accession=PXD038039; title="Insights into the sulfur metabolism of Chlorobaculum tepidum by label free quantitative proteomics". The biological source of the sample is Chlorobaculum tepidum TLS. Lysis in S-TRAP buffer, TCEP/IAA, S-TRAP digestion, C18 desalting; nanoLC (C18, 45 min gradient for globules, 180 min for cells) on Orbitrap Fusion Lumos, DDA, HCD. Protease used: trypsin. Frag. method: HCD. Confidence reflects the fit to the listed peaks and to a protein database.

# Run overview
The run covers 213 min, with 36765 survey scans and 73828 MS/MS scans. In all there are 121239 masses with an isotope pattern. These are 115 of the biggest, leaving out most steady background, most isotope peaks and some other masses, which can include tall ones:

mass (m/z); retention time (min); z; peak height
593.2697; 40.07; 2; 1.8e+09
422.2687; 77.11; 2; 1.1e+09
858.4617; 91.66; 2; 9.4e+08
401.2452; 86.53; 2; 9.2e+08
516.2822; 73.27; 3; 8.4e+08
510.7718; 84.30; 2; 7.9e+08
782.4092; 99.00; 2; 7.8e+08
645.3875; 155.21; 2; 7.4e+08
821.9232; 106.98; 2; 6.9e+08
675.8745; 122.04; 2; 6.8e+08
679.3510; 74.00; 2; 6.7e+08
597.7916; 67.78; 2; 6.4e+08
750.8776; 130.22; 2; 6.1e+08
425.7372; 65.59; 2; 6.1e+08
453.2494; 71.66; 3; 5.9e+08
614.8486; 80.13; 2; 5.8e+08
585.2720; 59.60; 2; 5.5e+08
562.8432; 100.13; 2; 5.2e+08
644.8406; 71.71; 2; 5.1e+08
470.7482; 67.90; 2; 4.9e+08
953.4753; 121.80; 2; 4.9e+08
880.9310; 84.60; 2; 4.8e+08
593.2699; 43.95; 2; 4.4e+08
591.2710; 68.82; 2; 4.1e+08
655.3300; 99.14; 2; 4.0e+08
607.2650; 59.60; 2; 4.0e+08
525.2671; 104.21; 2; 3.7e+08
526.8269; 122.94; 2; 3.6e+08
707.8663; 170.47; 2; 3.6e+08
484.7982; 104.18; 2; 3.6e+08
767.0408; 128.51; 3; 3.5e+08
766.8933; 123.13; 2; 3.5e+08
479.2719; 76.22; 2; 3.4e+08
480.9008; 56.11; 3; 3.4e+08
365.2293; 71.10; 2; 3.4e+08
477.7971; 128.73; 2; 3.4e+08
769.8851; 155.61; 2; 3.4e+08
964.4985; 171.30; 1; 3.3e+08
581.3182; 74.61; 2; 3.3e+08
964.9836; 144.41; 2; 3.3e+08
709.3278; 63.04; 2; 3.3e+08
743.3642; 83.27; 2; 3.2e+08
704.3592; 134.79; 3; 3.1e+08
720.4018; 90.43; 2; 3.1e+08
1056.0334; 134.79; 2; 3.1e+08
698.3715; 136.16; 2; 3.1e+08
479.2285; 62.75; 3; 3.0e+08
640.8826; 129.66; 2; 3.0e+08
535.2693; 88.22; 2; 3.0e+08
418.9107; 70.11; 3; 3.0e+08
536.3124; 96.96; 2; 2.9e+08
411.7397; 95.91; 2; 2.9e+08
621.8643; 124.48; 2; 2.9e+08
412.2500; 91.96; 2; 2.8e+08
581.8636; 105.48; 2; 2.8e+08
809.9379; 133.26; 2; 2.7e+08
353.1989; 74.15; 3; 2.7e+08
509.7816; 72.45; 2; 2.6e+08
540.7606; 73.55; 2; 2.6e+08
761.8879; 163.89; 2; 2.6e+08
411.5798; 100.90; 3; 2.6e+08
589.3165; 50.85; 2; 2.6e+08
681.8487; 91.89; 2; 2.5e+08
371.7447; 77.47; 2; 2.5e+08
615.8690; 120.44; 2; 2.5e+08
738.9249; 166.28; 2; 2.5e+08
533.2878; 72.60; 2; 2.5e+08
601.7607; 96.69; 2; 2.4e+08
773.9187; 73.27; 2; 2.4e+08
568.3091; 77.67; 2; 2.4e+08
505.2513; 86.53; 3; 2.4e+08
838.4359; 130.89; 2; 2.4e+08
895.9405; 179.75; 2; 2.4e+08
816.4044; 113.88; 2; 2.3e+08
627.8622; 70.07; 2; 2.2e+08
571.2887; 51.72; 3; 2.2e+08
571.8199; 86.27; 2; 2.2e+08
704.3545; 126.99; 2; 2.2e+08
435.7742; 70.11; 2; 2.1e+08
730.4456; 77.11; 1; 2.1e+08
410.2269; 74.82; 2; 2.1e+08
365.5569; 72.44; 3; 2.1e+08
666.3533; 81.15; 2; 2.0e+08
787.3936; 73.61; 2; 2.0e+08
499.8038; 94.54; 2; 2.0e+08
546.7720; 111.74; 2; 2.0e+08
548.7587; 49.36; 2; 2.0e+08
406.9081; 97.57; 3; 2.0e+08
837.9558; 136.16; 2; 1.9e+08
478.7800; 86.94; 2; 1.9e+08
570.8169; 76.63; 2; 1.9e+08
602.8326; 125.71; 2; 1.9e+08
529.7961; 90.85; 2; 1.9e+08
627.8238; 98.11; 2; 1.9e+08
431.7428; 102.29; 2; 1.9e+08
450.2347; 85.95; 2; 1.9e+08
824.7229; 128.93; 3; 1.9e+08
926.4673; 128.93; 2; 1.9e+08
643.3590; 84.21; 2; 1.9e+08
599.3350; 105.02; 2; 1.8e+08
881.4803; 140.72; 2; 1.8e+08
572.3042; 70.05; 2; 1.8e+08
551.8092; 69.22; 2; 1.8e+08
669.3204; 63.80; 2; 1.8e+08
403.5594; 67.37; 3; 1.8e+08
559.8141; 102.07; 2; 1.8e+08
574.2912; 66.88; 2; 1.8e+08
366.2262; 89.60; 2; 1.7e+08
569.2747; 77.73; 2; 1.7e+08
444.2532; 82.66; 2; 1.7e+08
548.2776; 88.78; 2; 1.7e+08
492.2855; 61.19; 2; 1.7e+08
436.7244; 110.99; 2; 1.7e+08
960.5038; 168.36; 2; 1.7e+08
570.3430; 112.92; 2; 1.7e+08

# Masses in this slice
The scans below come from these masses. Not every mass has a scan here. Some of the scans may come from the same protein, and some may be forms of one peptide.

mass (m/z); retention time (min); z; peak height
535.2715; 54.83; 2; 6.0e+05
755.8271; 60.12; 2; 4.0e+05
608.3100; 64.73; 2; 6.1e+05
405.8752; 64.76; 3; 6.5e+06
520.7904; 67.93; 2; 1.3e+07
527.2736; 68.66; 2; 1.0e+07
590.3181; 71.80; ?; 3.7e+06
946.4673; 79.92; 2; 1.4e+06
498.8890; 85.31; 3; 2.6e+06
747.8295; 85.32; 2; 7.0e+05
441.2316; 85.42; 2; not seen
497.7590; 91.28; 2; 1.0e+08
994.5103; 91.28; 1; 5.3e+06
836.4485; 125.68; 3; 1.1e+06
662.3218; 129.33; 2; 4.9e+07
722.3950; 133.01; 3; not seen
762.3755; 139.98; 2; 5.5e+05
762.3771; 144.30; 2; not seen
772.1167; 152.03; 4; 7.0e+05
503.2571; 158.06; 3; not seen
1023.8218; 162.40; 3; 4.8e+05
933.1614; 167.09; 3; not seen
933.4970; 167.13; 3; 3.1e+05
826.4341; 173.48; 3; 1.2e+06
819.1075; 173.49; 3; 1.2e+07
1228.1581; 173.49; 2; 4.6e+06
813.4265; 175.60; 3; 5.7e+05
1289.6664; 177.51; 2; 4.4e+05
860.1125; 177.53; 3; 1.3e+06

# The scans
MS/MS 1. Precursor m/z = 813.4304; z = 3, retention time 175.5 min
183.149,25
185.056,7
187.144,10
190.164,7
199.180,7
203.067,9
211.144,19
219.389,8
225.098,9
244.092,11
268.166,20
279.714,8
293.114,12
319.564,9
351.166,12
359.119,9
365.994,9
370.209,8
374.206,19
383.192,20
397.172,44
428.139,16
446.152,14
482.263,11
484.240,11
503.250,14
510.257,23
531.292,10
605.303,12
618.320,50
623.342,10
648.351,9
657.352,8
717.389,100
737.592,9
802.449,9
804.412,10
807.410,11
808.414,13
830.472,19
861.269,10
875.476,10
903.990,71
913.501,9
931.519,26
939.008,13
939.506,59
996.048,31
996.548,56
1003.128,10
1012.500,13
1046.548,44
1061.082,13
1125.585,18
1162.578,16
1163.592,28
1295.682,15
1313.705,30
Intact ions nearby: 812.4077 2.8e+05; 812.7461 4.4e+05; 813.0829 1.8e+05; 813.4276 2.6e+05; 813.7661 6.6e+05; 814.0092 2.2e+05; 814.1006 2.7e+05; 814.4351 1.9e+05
Leading candidate: LLN(-nh3)GEIPIYEPGLDTIVSENLR (35%)
Protein: UDP-glucose 6-dehydrogenase (CT1177, Q8KD77), if the peptide is right
Marked peaks: 717.389 (y6), 996.548 (b9), 618.320 (y5), 1046.548 (y9), 397.172 (int LN(-nh3)GE), 1313.705 (y12), 931.519 (y8), 510.257 (b5), 383.192 (int PGLD), 268.166 (int PGL), 374.206 (int PIY), 830.472 (y7), 1125.585 (b10), 1295.682 (y12-H2O), 503.250 (int PIYE), 484.240 (int PGLDT), 482.263 (a5), 623.342 (b6), 531.292 (y4), 913.501 (y8-H2O), 648.351 (y12-H2O++), 657.352 (y12++), 199.180 (a2)

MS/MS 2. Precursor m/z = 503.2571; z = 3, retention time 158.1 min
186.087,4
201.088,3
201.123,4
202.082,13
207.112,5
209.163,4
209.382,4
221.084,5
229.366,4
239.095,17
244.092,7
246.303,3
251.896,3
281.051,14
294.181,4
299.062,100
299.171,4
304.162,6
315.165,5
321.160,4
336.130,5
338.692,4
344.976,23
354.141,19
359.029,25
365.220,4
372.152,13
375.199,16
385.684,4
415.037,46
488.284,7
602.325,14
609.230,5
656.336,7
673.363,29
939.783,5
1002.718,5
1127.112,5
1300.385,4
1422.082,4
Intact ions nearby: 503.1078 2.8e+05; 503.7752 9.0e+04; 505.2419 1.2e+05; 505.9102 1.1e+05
Leading candidate: ISFMNEIANIAER (99%)
Protein: UDP-glucose 6-dehydrogenase (CT1177, Q8KD77)
Marked peaks: 673.363 (y6), 375.199 (y3), 602.325 (y5), 656.336 (y6-NH3), 488.284 (y4), 304.162 (y2), 201.123 (b2)

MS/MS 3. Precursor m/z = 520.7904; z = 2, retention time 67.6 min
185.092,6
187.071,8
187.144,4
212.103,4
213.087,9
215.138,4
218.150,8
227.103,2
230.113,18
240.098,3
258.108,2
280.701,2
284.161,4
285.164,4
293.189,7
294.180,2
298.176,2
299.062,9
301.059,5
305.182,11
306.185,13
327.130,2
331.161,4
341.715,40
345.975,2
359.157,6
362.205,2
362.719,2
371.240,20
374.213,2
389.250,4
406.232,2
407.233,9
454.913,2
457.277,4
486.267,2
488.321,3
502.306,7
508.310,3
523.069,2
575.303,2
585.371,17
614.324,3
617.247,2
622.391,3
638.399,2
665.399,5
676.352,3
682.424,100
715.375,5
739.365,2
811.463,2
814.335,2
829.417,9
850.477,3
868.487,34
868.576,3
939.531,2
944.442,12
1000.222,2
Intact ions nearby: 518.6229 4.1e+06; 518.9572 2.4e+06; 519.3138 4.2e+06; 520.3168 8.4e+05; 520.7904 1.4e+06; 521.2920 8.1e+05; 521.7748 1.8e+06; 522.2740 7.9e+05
Leading candidate: TAGEPPVTIR (99%)
Protein: Ribosome maturation factor RimP (rimP, Q8KFT3)
Marked peaks: 682.424 (y6), 341.715 (y6++), 868.487 (y8), 371.240 (y3-H2O), 230.113 (b3), 585.371 (y5), 187.071 (int GE), 293.189 (y5++), 359.157 (b4), 665.399 (y6-NH3), 187.144 (int TI-CO), 212.103 (b3-H2O), 331.161 (a4), 389.250 (y3), 215.138 (int TI), 508.310 (int PPVTI), 850.477 (y8-H2O), 488.321 (y4), 240.098 (int AGE-H2O), 939.531 (y9), 811.463 (y7), 298.176 (int PVT), 227.103 (int EP), 294.180 (int PPV), 258.108 (int AGE)

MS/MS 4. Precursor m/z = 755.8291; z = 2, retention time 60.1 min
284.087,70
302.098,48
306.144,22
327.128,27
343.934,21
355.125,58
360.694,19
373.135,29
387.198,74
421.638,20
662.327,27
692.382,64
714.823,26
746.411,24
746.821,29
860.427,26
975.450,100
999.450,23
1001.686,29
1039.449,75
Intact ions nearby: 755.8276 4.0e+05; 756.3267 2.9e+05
Leading candidate: EGDAVDDFM(ox)KPDR (90%)
Protein: UDP-glucose 6-dehydrogenase (CT1177, Q8KD77)
Marked peaks: 975.450 (y8-CH4SO), 1039.449 (y8), 387.198 (y3), 284.087 (b3-H2O), 355.125 (b4-H2O), 302.098 (b3), 746.821 (precursor-H2O++), 373.135 (b4), 662.327 (y5), 860.427 (y7-CH4SO)

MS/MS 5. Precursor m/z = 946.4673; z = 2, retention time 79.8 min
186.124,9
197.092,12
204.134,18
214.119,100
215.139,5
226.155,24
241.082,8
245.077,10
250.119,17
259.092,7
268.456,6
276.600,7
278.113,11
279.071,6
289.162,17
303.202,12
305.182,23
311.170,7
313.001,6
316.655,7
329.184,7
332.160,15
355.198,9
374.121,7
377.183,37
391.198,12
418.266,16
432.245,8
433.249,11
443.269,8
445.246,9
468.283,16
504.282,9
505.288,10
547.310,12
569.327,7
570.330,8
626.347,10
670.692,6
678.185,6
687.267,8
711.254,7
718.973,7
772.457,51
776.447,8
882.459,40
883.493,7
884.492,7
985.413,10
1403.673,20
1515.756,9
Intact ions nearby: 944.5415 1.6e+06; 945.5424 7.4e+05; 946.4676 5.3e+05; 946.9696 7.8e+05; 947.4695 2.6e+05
Leading candidate: VNYLDEEEQPKEITGK (90%)
Protein: Ribosome maturation factor RimP (rimP, Q8KFT3)
Marked peaks: 214.119 (b2), 772.457 (y7), 377.183 (b3), 226.155 (int PK), 305.182 (y3), 204.134 (y2), 250.119 (int NY-CO), 468.283 (int PKEI), 418.266 (y4), 547.310 (y5), 391.198 (int NYL), 197.092 (b2-NH3), 278.113 (int NY), 626.347 (int PKEITG), 245.077 (int DE), 355.198 (int PKE), 1515.756 (y13), 186.124 (a2), 241.082 (int EE-H2O), 884.492 (y8-NH3 13C), 374.121 (int DEE), 259.092 (int EE), 883.493 (y8-NH3), 569.327 (int PKEIT), 215.139 (int IT)

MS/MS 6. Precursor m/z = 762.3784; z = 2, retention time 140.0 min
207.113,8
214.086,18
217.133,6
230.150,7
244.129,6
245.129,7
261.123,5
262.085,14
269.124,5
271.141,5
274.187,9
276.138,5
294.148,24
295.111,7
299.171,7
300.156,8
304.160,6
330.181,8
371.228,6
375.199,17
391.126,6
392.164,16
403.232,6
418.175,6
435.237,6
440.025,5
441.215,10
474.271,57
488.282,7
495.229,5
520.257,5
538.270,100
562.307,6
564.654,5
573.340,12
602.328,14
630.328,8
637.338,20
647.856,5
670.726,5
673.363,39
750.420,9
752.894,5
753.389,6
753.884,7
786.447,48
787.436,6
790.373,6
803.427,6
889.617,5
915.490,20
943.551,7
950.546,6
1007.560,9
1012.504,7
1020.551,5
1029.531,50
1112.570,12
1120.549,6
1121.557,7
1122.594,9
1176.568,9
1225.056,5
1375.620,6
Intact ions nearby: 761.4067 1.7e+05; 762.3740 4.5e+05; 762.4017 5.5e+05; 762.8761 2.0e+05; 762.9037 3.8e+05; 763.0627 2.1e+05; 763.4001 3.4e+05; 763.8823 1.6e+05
Against scan 2, this peptide measures about 15.99 Da heavier. Shared peaks include scan 2's y2, y3, y4, y5 and y6.
Leading candidate: ISFM(ox)NEIANIAER (99%)
Protein: UDP-glucose 6-dehydrogenase (CT1177, Q8KD77)
Marked peaks: 1029.531 (y9), 786.447 (y7), 673.363 (y6), 915.490 (y8), 375.199 (y3), 602.328 (y5), 1112.570 (y10-CH4SO), 1176.568 (y10), 330.181 (b3-H2O), 488.282 (y4), 299.171 (int IAN), 1012.504 (y9-NH3), 391.126 (int M(ox)NE), 304.160 (y2), 495.229 (b4)
Likely interfering peptide: VGVNM(ox)GSLIVPFM(ox)K [z=2] - 294.148 (y2), 441.215 (y3), 538.270 (y4), 637.338 (y5), 750.420 (y6), 1007.560 (y9)

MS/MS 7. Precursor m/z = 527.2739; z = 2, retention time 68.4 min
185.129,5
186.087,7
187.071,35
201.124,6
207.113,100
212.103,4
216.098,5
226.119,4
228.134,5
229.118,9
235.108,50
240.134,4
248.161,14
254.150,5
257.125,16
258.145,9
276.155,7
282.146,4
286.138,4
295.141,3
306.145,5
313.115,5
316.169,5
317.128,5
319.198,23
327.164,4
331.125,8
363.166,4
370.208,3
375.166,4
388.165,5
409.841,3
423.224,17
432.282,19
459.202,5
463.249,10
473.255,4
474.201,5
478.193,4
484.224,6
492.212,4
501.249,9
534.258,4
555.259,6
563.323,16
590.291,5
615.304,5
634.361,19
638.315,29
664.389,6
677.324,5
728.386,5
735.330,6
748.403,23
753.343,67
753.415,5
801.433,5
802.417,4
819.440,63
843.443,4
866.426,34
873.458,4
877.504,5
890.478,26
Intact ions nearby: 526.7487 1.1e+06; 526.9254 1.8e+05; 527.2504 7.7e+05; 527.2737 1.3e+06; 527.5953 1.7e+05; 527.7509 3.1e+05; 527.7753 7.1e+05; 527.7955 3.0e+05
Leading candidate: YAANAMLATK (99%)
Protein: UDP-glucose 6-dehydrogenase (CT1177, Q8KD77)
Marked peaks: 207.113 (a2), 819.440 (y8), 235.108 (b2), 890.478 (y9), 319.198 (y3), 748.403 (y7), 432.282 (y4), 634.361 (y6), 563.323 (y5), 257.125 (int AAN), 248.161 (y2), 186.087 (int AN), 316.169 (int AML), 388.165 (int ANAM), 474.201 (b5-NH3), 185.129 (int LA), 306.145 (b3), 317.128 (int NAM), 801.433 (y8-H2O), 873.458 (y9-NH3), 802.417 (y8-NH3)
Likely interfering peptide: DALDSQFEK [z=2] - 187.071 (b2), 276.155 (y2), 423.224 (y3), 638.315 (y5), 753.343 (y6), 866.426 (y7)

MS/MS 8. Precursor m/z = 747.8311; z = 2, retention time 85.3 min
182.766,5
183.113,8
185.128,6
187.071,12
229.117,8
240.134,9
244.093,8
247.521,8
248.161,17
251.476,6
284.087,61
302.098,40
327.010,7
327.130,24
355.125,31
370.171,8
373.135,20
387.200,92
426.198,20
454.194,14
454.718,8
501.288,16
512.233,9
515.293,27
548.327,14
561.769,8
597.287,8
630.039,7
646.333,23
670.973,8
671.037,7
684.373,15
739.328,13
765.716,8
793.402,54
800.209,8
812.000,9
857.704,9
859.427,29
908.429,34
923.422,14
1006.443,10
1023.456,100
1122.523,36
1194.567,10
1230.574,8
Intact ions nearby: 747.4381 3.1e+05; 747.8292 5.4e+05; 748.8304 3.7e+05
Relative to scan 4, the neutral mass is about 16.00 Da lighter. The peaks in common include scan 4's b3, b4 and y3. Moved by the same mass: that scan's y5 to 646.333, y8 to 1023.456.
Leading candidate: EGDAVDDFMKPDR (99%)
Protein: UDP-glucose 6-dehydrogenase (CT1177, Q8KD77)
Marked peaks: 1023.456 (y8), 387.200 (y3), 284.087 (b3-H2O), 793.402 (y6), 302.098 (b3), 1122.523 (y9), 908.429 (y7), 355.125 (b4-H2O), 515.293 (y4), 646.333 (y5), 373.135 (b4), 454.194 (b5-H2O), 187.071 (b2), 512.233 (y8++), 370.171 (y3-NH3), 454.718 (y7++), 597.287 (y10++), 244.093 (int GDA), 561.769 (y9++)

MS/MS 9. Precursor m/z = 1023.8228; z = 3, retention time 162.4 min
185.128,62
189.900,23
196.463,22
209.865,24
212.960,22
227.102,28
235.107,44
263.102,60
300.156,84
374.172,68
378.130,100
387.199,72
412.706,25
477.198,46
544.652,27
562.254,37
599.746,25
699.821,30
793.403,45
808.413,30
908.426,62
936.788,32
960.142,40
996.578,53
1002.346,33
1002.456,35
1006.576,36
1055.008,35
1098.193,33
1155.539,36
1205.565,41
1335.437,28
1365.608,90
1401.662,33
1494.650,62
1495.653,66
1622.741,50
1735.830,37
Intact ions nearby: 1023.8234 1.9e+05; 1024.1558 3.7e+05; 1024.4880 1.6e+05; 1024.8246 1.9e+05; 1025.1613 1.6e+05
Compared with scan 8, this peptide measures about 1574.80 Da heavier. The peaks in common include scan 8's y3, y6 and y7.
Leading candidate: AIDFDVVSNPEFLKEGDAVDDFMKPDR (90%)
Protein: UDP-glucose 6-dehydrogenase (CT1177, Q8KD77)
Marked peaks: 378.130 (int DFD), 1365.608 (y12), 300.156 (b3), 387.199 (y3), 374.172 (int PEF), 1495.653 (y13 13C), 908.426 (y7), 1494.650 (y13), 185.128 (b2), 263.102 (int DF), 1622.741 (y14), 477.198 (int DFDV), 793.403 (y6), 235.107 (int DF-CO), 1735.830 (y15), 562.254 (b5), 1155.539 (y20++), 1055.008 (y18++), 227.102 (int PE)

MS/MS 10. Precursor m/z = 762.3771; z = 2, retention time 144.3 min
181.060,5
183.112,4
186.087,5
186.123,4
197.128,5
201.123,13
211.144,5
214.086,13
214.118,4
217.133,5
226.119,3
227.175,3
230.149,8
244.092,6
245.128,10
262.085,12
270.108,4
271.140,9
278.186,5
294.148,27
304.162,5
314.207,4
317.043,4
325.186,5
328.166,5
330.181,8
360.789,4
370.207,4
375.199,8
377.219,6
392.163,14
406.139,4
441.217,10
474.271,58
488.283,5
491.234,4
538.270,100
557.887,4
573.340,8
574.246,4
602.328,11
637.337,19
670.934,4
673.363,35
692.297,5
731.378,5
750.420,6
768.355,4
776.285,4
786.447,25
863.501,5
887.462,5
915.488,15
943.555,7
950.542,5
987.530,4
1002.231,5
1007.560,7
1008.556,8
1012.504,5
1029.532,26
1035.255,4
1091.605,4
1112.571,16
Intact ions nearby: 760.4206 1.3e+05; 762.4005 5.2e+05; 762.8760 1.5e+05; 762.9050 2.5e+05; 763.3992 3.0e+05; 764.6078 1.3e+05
Same precursor as scan 6, but 4 min later. The peaks in common include that scan's y2, y3, y4, y5, y6, y7, y8 and y9.
Leading candidate: ISFM(ox)NEIANIAER (99%)
Protein: UDP-glucose 6-dehydrogenase (CT1177, Q8KD77)
Marked peaks: 673.363 (y6), 1029.532 (y9), 786.447 (y7), 1112.571 (y10-CH4SO), 915.488 (y8), 201.123 (b2), 602.328 (y5), 330.181 (b3-H2O), 375.199 (y3), 488.283 (y4), 304.162 (y2), 1012.504 (y9-NH3), 183.112 (b2-H2O)
Likely interfering peptide: VGVNM(ox)GSLIVPFM(ox)K [z=2] - 294.148 (y2), 370.207 (b4), 441.217 (y3), 538.270 (y4), 637.337 (y5), 750.420 (y6), 863.501 (y7), 887.462 (b9), 950.542 (y8), 1007.560 (y9)

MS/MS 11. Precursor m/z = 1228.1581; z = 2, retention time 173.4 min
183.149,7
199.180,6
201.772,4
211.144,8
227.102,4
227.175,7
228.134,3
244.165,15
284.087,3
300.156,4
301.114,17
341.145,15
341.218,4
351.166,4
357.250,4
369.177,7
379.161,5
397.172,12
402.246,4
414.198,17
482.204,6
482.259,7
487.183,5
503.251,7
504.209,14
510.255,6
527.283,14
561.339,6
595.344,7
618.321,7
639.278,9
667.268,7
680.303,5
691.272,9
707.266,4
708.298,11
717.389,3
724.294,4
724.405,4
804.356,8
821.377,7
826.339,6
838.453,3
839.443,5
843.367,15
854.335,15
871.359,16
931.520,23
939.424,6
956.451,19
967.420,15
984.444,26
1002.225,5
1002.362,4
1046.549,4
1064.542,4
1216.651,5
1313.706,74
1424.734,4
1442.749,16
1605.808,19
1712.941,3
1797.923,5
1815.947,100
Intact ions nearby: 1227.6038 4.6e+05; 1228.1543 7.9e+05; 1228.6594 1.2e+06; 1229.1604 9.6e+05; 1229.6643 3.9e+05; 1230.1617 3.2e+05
Leading candidate: LLNGEIPIYEPGLDTIVSENLR (99%)
Protein: UDP-glucose 6-dehydrogenase (CT1177, Q8KD77)
Marked peaks: 1815.947 (y16), 1313.706 (y12), 931.520 (y8), 1605.808 (y14), 414.198 (int LNGE), 301.114 (int NGE), 1442.749 (y13), 527.283 (b5), 211.144 (int IP), 183.149 (int IP-CO), 618.321 (y5), 227.175 (b2), 503.251 (int PIYE), 199.180 (a2), 510.255 (b5-NH3), 1216.651 (y11), 1797.923 (y16-H2O), 341.218 (b3), 1424.734 (y13-H2O), 300.156 (int GEI), 402.246 (y3), 1046.549 (y9), 227.102 (int EP), 717.389 (y6), 228.134 (int LN)

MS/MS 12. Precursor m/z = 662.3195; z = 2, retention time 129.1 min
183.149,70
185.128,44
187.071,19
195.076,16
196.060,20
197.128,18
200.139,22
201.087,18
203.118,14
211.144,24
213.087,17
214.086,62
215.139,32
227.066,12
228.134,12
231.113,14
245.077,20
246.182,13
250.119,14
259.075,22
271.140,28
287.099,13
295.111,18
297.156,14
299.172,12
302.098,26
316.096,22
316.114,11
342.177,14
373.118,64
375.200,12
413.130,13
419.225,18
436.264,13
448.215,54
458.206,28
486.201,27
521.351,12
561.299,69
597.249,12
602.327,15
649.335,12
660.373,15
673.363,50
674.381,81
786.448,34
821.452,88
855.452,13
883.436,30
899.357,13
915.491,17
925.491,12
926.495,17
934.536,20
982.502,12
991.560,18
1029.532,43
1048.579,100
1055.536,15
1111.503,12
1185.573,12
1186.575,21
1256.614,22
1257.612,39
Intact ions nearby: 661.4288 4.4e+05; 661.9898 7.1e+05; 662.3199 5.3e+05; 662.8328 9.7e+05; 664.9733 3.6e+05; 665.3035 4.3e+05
Relative to scan 10, the neutral mass is about 200.12 Da lighter. Recurring here: that scan's y3, y5, y6, y7, y8 and y9.
Leading candidate: FM(ox)NEIANIAER (90%)
Protein: UDP-glucose 6-dehydrogenase (CT1177, Q8KD77)
Marked peaks: 673.363 (y6), 1029.532 (y9), 786.448 (y7), 295.111 (b2), 915.491 (y8), 602.327 (y5), 231.113 (b2-CH4SO), 375.200 (y3)

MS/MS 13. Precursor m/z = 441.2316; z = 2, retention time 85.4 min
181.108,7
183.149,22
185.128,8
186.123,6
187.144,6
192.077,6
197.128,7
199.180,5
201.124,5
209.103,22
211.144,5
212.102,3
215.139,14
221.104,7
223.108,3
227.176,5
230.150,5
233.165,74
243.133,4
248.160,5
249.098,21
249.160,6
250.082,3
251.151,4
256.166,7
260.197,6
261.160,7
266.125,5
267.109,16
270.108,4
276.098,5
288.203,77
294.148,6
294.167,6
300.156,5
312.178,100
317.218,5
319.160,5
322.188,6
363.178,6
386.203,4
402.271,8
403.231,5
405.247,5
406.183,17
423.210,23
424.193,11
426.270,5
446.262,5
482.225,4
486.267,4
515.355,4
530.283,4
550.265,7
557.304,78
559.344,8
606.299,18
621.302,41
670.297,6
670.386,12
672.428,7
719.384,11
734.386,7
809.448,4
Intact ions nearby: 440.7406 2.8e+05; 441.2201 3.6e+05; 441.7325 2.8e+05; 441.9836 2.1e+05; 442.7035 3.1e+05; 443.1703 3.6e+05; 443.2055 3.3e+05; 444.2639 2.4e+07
Leading candidate: FIAM(ox)DIR (99%)
Protein: UDP-glucose 6-dehydrogenase (CT1177, Q8KD77)
Marked peaks: 557.304 (y5-CH4SO), 288.203 (y2), 233.165 (a2), 621.302 (y5), 670.386 (y6-CH4SO), 550.265 (y4), 734.386 (y6), 261.160 (b2), 403.231 (y3), 486.267 (y4-CH4SO), 386.203 (y3-NH3)
Likely interfering peptide: AHILEGLK [z=2] - 209.103 (b2), 260.197 (y2), 317.218 (y3), 322.188 (b3), 446.262 (y4), 559.344 (y5), 672.428 (y6)

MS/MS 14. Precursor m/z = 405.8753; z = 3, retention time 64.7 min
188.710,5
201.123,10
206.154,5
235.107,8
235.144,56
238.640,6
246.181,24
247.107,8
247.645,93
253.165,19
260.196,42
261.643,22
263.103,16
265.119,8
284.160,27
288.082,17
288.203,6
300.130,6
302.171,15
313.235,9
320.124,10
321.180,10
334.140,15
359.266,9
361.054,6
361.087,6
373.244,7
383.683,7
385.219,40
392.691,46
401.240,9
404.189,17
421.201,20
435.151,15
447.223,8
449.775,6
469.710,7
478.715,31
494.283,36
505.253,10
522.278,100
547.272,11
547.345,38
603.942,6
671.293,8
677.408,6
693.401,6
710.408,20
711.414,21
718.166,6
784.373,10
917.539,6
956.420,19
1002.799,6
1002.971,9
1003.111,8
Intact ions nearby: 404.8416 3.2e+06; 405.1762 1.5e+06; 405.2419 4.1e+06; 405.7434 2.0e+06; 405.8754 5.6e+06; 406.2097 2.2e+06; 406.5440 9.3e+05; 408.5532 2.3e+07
Leading candidate: IRDHFDGDLK (99%)
Protein: UDP-glucose 6-dehydrogenase (CT1177, Q8KD77)
Marked peaks: 522.278 (b4), 392.691 (b6++), 260.196 (y2), 385.219 (b3), 494.283 (a4), 478.715 (b8++), 261.643 (b4++), 421.201 (b7++), 956.420 (b8), 253.165 (b2-NH3), 288.082 (int DGD), 435.151 (int FDGD), 547.272 (y5), 784.373 (b6), 505.253 (b4-NH3), 320.124 (int FDG), 383.683 (b6-H2O++), 469.710 (b8-H2O++)

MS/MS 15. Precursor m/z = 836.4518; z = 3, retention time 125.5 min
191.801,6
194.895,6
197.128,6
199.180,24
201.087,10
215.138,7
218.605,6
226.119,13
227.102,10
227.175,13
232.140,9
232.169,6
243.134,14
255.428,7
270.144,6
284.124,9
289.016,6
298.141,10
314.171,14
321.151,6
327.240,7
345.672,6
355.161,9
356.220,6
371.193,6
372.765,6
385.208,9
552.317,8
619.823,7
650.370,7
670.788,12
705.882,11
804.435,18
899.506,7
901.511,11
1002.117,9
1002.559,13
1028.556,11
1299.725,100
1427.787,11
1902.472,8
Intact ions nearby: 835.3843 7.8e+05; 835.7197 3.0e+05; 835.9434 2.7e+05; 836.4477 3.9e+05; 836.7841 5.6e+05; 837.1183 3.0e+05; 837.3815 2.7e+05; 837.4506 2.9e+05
Leading candidate: LLEAAVGPEAEQPSITIEAVKEGR (90%)
Protein: Ribosome maturation factor RimP (rimP, Q8KFT3)
Marked peaks: 1299.725 (y12), 199.180 (a2), 314.171 (int LEA), 243.134 (int LE), 227.175 (b2), 226.119 (int QP), 1002.559 (y9), 1427.787 (y13), 705.882 (y13-NH3++), 901.511 (y8), 201.087 (int EA), 298.141 (int PEA), 227.102 (int PE), 355.161 (int EQP), 284.124 (int GPE), 385.208 (int LEAA), 232.140 (y2), 215.138 (int IT), 650.370 (y12++), 197.128 (int IT-H2O), 371.193 (int EAAV), 356.220 (b3)

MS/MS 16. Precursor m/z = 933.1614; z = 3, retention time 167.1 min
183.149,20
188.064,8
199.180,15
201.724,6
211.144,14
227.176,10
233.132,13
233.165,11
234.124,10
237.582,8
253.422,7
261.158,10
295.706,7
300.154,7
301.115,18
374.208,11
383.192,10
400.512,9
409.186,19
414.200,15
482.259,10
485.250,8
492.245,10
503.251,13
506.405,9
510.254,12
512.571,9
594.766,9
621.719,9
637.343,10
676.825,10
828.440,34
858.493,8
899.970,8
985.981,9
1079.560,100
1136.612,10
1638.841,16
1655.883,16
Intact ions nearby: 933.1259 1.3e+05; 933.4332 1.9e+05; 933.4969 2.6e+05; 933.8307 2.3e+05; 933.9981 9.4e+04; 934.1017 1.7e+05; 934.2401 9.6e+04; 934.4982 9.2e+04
Leading candidate: LLNGEIPIYEPGLDTIVSENLREGR (60%)
Protein: UDP-glucose 6-dehydrogenase (CT1177, Q8KD77), if the peptide is right
Marked peaks: 1079.560 (y19++), 828.440 (y15++), 301.115 (int NGE), 1655.883 (y15), 1638.841 (y15-NH3), 199.180 (a2), 414.200 (int LNGE), 503.251 (int PIYE), 510.254 (b5-NH3), 374.208 (int PIY), 383.192 (int PGLD), 637.343 (y11++), 227.176 (b2), 300.154 (int GEI)

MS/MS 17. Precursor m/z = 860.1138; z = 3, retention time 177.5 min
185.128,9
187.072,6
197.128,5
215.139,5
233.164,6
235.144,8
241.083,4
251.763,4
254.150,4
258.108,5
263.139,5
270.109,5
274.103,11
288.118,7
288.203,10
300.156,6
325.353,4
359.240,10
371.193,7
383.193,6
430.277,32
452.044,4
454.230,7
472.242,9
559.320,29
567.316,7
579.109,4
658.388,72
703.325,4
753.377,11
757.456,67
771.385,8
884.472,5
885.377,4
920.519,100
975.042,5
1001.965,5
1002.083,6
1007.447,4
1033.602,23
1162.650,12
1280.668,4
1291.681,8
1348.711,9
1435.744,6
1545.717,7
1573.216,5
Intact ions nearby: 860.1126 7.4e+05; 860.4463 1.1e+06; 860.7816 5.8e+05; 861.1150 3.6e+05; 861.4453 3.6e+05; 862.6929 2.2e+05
Leading candidate: AIGETIGELSATSGEEIYVVEAAIR (99%)
Protein: Ribosome maturation factor RimP (rimP, Q8KFT3)
Marked peaks: 920.519 (y8), 658.388 (y6), 757.456 (y7), 430.277 (y4), 559.320 (y5), 1033.602 (y9), 1162.650 (y10), 753.377 (b8-H2O), 274.103 (int SGE), 288.203 (y2), 359.240 (y3), 185.128 (b2), 472.242 (b5), 1348.711 (y12), 235.144 (int YV-CO), 1291.681 (y11), 771.385 (b8), 454.230 (b5-H2O), 1545.717 (b16), 567.316 (b6-H2O), 288.118 (int GET), 371.193 (b4), 1435.744 (y13), 187.072 (int GE), 300.156 (int IGE), 884.472 (b9), 270.109 (int GET-H2O), 197.128 (int TI-H2O), 263.139 (int YV), 215.139 (int TI)

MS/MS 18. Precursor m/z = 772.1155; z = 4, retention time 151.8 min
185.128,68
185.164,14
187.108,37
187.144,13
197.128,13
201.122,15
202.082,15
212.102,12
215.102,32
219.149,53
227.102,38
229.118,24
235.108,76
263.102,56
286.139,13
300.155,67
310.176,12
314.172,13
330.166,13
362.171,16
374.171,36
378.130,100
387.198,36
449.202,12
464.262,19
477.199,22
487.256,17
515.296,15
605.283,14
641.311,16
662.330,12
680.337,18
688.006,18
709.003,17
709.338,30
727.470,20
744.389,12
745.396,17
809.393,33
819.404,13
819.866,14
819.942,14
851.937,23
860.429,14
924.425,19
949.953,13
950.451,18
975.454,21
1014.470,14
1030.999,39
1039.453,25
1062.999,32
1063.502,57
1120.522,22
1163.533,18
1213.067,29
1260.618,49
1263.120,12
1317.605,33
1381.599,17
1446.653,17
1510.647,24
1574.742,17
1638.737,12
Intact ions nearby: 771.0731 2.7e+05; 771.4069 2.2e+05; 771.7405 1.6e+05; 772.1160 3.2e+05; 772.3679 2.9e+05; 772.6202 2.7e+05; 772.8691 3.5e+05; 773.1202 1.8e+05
Relative to scan 9, the neutral mass is about 15.99 Da heavier. Shared peaks include that scan's b2, b3 and y3. Moved by the same mass: that scan's y6 to 809.393, y7 to 924.425, y12 to 1381.599, y13 to 1510.647, y14 to 1638.737.
Leading candidate: AIDFDVVSNPEFLKEGDAVDDFM(ox)KPDR (99%)
Protein: UDP-glucose 6-dehydrogenase (CT1177, Q8KD77)
Marked peaks: 378.130 (int DFD), 185.128 (b2), 300.155 (b3), 1063.502 (y18++ 13C), 1030.999 (y18-CH4SO++), 387.198 (y3), 374.171 (int PEF), 1317.605 (b12-NH3), 809.393 (y6), 1062.999 (y18++), 709.338 (y18+++ 13C), 1213.067 (y21++), 1039.453 (y8), 1510.647 (y13), 477.199 (int DFDV), 1120.522 (y9-H2O), 975.454 (y8-CH4SO), 924.425 (y7), 1163.533 (y20++), 950.451 (y16++ 13C), 1381.599 (y12), 1446.653 (y13-CH4SO), 487.256 (int PEFL), 1574.742 (y14-CH4SO), 709.003 (y18+++), 745.396 (y6-CH4SO), 515.296 (y4), 1014.470 (y17++), 819.866 (y14++), 860.429 (y7-CH4SO), 605.283 (y10++), 314.172 (int DVV), 949.953 (y16++), 286.139 (int DAV), 662.330 (y5), 1638.737 (y14), 744.389 (int PEFLKE)
Likely interfering peptide: FVDPDQHLLFQNEIKPGSPELTDAFAR [z=4] - 362.171 (b3), 464.262 (y4), 680.337 (y6), 1260.618 (y12)

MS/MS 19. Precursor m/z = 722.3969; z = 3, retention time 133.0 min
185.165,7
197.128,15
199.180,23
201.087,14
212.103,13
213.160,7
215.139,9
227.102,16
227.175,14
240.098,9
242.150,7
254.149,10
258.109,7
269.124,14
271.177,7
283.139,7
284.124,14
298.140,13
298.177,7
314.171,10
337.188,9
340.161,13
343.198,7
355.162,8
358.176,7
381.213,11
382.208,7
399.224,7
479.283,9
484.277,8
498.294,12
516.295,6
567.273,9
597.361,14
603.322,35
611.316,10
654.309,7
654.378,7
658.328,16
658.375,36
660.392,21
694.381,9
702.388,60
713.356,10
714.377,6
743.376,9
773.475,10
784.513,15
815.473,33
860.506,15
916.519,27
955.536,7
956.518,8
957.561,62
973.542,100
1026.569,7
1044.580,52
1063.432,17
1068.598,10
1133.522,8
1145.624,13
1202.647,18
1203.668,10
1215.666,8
Against scan 15, this peptide measures about 342.16 Da lighter. The peaks in common include that scan's b2. Moved by the same mass, divided by the ion's charge: that scan's y9 to 660.392 (y6 here), y12 to 957.561 (y9 here), y12++ to 479.283 (y9++ here).
Leading candidate: LLEAAVGPEAEQPSITIEAVK (90%)
Protein: Ribosome maturation factor RimP (rimP, Q8KFT3)
Marked peaks: 957.561 (y9), 199.180 (a2), 660.392 (y6), 860.506 (y8), 227.175 (b2), 597.361 (b6), 498.294 (b5), 773.475 (y7), 1068.598 (y10-NH3), 479.283 (y9++), 654.378 (b7)

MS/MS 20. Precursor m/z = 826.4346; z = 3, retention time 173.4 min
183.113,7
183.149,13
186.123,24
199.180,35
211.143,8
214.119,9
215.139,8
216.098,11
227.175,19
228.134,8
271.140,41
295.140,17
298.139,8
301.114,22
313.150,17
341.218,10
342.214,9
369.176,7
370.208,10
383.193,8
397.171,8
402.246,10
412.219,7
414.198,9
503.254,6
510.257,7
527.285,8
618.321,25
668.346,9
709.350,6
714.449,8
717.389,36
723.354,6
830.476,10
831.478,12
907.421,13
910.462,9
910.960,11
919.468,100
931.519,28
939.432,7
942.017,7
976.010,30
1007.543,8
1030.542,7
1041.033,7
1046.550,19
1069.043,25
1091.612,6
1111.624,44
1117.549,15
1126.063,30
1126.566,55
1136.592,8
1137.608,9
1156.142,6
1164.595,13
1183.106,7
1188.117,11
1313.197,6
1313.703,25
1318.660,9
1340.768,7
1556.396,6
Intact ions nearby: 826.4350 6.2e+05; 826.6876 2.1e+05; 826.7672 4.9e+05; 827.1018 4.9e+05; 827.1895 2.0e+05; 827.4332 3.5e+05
Compared with scan 11, the neutral mass is about 21.98 Da heavier. Shared peaks include that scan's b3, b5, y3, y5, y6, y8, y9 and y12.
Leading candidate: LLNGEIPIYEPGLDTIVSENLR, carrying a sodium ion in place of a proton (+21.982 Da) at an undetermined site (90%)
Protein: UDP-glucose 6-dehydrogenase (CT1177, Q8KD77)
Marked peaks: 919.468 (y16++), 1126.566 (y20++ 13C), 717.389 (y6), 199.180 (a2), 1126.063 (y20++), 976.010 (y17++), 931.519 (y8), 1069.043 (y19++), 1313.703 (y12), 618.321 (y5), 301.114 (int NGE), 227.175 (b2), 1046.550 (y9), 1117.549 (y20-NH3++), 1164.595 (b10), 183.149 (int IP-CO), 910.960 (y16-NH3++), 402.246 (y3), 830.476 (y7), 341.218 (b3), 414.198 (int LNGE), 1318.660 (b12), 910.462 (y16-H2O++), 1136.592 (a10), 383.193 (int PGLD), 215.139 (int TI), 527.285 (b5), 228.134 (int LN), 211.143 (int IP), 510.257 (b5-NH3)

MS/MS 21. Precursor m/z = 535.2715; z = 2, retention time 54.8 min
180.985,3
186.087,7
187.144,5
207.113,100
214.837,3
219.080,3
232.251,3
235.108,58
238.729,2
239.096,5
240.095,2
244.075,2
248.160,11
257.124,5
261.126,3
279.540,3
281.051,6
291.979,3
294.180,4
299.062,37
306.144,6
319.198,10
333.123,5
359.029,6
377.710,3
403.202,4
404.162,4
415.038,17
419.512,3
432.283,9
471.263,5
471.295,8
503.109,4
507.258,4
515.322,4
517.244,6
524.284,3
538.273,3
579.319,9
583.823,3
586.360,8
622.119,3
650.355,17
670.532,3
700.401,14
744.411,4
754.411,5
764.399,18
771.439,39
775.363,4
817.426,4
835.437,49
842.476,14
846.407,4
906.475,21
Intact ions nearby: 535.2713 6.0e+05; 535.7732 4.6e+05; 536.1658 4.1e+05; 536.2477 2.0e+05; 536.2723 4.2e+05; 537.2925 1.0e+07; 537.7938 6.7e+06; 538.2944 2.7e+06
Relative to scan 7, this peptide measures about 16.00 Da heavier. Shared peaks include scan 7's b2, b3, y2, y3 and y4. Moved by the same mass: scan 7's y5 to 579.319, y6 to 650.355, y7 to 764.399, y8 to 835.437, y9 to 906.475.
Leading candidate: YAANAM(ox)LATK (99%)
Protein: UDP-glucose 6-dehydrogenase (CT1177, Q8KD77)
Marked peaks: 207.113 (a2), 235.108 (b2), 835.437 (y8), 771.439 (y8-CH4SO), 906.475 (y9), 764.399 (y7), 650.355 (y6), 842.476 (y9-CH4SO), 700.401 (y7-CH4SO), 248.160 (y2), 319.198 (y3), 579.319 (y5), 432.283 (y4), 586.360 (y6-CH4SO), 186.087 (int AN), 306.144 (b3), 257.124 (int AAN), 333.123 (int NAM(ox)), 403.202 (int AM(ox)LA), 817.426 (y8-H2O), 515.322 (y5-CH4SO), 404.162 (int ANAM(ox)), 219.080 (int AM(ox)), 261.126 (int M(ox)L)

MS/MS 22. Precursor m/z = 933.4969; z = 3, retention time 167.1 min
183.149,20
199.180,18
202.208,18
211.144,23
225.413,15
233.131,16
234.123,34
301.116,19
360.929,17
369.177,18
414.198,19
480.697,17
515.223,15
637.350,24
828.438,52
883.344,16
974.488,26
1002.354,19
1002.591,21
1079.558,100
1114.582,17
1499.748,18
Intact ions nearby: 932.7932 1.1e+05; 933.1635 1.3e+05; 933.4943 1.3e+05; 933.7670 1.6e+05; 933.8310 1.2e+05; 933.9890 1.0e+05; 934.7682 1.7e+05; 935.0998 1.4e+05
Leading candidate: LLNGEIPIYEPGLDTIVSENLREGR via the M+1 peak (60%)
Protein: UDP-glucose 6-dehydrogenase (CT1177, Q8KD77), if the peptide is right
Marked peaks: 1079.558 (y19++), 828.438 (y15++), 974.488 (y17++), 637.350 (y11++), 211.144 (int IP), 183.149 (int IP-CO), 414.198 (int LNGE), 301.116 (int NGE), 199.180 (a2)

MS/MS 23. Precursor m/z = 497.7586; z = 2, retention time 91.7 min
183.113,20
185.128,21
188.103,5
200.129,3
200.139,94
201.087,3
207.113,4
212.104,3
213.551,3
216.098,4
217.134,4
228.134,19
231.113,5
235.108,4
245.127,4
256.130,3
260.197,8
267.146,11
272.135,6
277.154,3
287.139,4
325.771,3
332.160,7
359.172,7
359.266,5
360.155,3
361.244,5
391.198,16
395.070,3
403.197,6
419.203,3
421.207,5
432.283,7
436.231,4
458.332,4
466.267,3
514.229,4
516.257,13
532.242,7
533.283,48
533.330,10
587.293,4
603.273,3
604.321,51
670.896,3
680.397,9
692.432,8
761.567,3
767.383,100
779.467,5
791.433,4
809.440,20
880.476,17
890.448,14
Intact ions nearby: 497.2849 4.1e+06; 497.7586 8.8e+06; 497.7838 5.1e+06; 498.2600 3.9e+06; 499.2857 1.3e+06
Leading candidate: NLYAPFNR (99%)
Protein: UDP-glucose 6-dehydrogenase (CT1177, Q8KD77)
Marked peaks: 767.383 (y6), 200.139 (a2), 604.321 (y5), 533.283 (y4), 228.134 (b2), 880.476 (y7), 391.198 (b3), 516.257 (y4-NH3), 267.146 (y4++), 332.160 (int YAP), 359.172 (int PFN), 272.135 (y2-NH3), 207.113 (int YA-CO), 587.293 (y5-NH3), 235.108 (int YA), 436.231 (y3), 217.134 (int PF-CO), 245.127 (int PF), 419.203 (y3-NH3), 277.154 (int LY)
Likely interfering peptide: LAEFTATIK [z=2] - 185.128 (b2), 260.197 (y2), 361.244 (y3), 432.283 (y4), 533.330 (y5), 680.397 (y6), 809.440 (y7)

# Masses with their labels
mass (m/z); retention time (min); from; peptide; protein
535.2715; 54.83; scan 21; YAANAM(ox)LATK; UDP-glucose 6-dehydrogenase (Q8KD77)
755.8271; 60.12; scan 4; EGDAVDDFM(ox)KPDR; UDP-glucose 6-dehydrogenase (Q8KD77)
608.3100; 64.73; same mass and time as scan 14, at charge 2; IRDHFDGDLK; UDP-glucose 6-dehydrogenase (Q8KD77)
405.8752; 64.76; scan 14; IRDHFDGDLK; UDP-glucose 6-dehydrogenase (Q8KD77)
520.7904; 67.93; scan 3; TAGEPPVTIR; rimP
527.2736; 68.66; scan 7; YAANAMLATK; UDP-glucose 6-dehydrogenase (Q8KD77)
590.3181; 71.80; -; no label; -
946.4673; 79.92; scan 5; VNYLDEEEQPKEITGK; rimP
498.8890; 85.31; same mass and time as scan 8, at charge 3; EGDAVDDFMKPDR; UDP-glucose 6-dehydrogenase (Q8KD77)
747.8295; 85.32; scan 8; EGDAVDDFMKPDR; UDP-glucose 6-dehydrogenase (Q8KD77)
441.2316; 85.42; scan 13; FIAM(ox)DIR; UDP-glucose 6-dehydrogenase (Q8KD77)
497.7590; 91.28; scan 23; NLYAPFNR; UDP-glucose 6-dehydrogenase (Q8KD77)
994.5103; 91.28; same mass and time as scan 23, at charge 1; NLYAPFNR; UDP-glucose 6-dehydrogenase (Q8KD77)
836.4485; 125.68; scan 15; LLEAAVGPEAEQPSITIEAVKEGR; rimP
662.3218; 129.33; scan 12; FM(ox)NEIANIAER; UDP-glucose 6-dehydrogenase (Q8KD77)
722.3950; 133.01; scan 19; LLEAAVGPEAEQPSITIEAVK; rimP
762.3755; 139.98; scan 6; ISFM(ox)NEIANIAER; UDP-glucose 6-dehydrogenase (Q8KD77)
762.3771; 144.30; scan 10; ISFM(ox)NEIANIAER; UDP-glucose 6-dehydrogenase (Q8KD77)
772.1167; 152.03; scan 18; AIDFDVVSNPEFLKEGDAVDDFM(ox)KPDR; UDP-glucose 6-dehydrogenase (Q8KD77)
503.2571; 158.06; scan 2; ISFMNEIANIAER; UDP-glucose 6-dehydrogenase (Q8KD77)
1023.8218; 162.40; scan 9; AIDFDVVSNPEFLKEGDAVDDFMKPDR; UDP-glucose 6-dehydrogenase (Q8KD77)
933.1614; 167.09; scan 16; LLNGEIPIYEPGLDTIVSENLREGR (uncertain); UDP-glucose 6-dehydrogenase (Q8KD77), if the peptide is right
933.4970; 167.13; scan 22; LLNGEIPIYEPGLDTIVSENLREGR via the M+1 peak (uncertain); UDP-glucose 6-dehydrogenase (Q8KD77), if the peptide is right
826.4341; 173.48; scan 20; LLNGEIPIYEPGLDTIVSENLR plus a sodium ion in place of a proton (+21.982 Da), site not determined; UDP-glucose 6-dehydrogenase (Q8KD77)
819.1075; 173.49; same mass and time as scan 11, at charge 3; LLNGEIPIYEPGLDTIVSENLR; UDP-glucose 6-dehydrogenase (Q8KD77)
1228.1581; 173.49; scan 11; LLNGEIPIYEPGLDTIVSENLR; UDP-glucose 6-dehydrogenase (Q8KD77)
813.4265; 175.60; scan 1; LLN(-nh3)GEIPIYEPGLDTIVSENLR (only a guess); UDP-glucose 6-dehydrogenase (Q8KD77), if the peptide is right
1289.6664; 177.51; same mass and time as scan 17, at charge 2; AIGETIGELSATSGEEIYVVEAAIR; rimP
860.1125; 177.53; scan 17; AIGETIGELSATSGEEIYVVEAAIR; rimP

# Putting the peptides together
- Scans 2, 4, 6, 7, 8, 9, 10, 11, 12, 13, 14, 18, 20, 21 and 23: 9 peptides of UDP-glucose 6-dehydrogenase (CT1177, Q8KD77). These scans cover residues 39-60, 144-170, 186-193, 198-204, 211-233 and 306-315 of its 445 residues. Scans 1, 16 and 22 may belong here too.
- Scans 3, 5, 15, 17 and 19: 5 peptides of Ribosome maturation factor RimP (rimP, Q8KFT3). These scans cover residues 9-33, 108-147 and 151-160 of its 173 residues.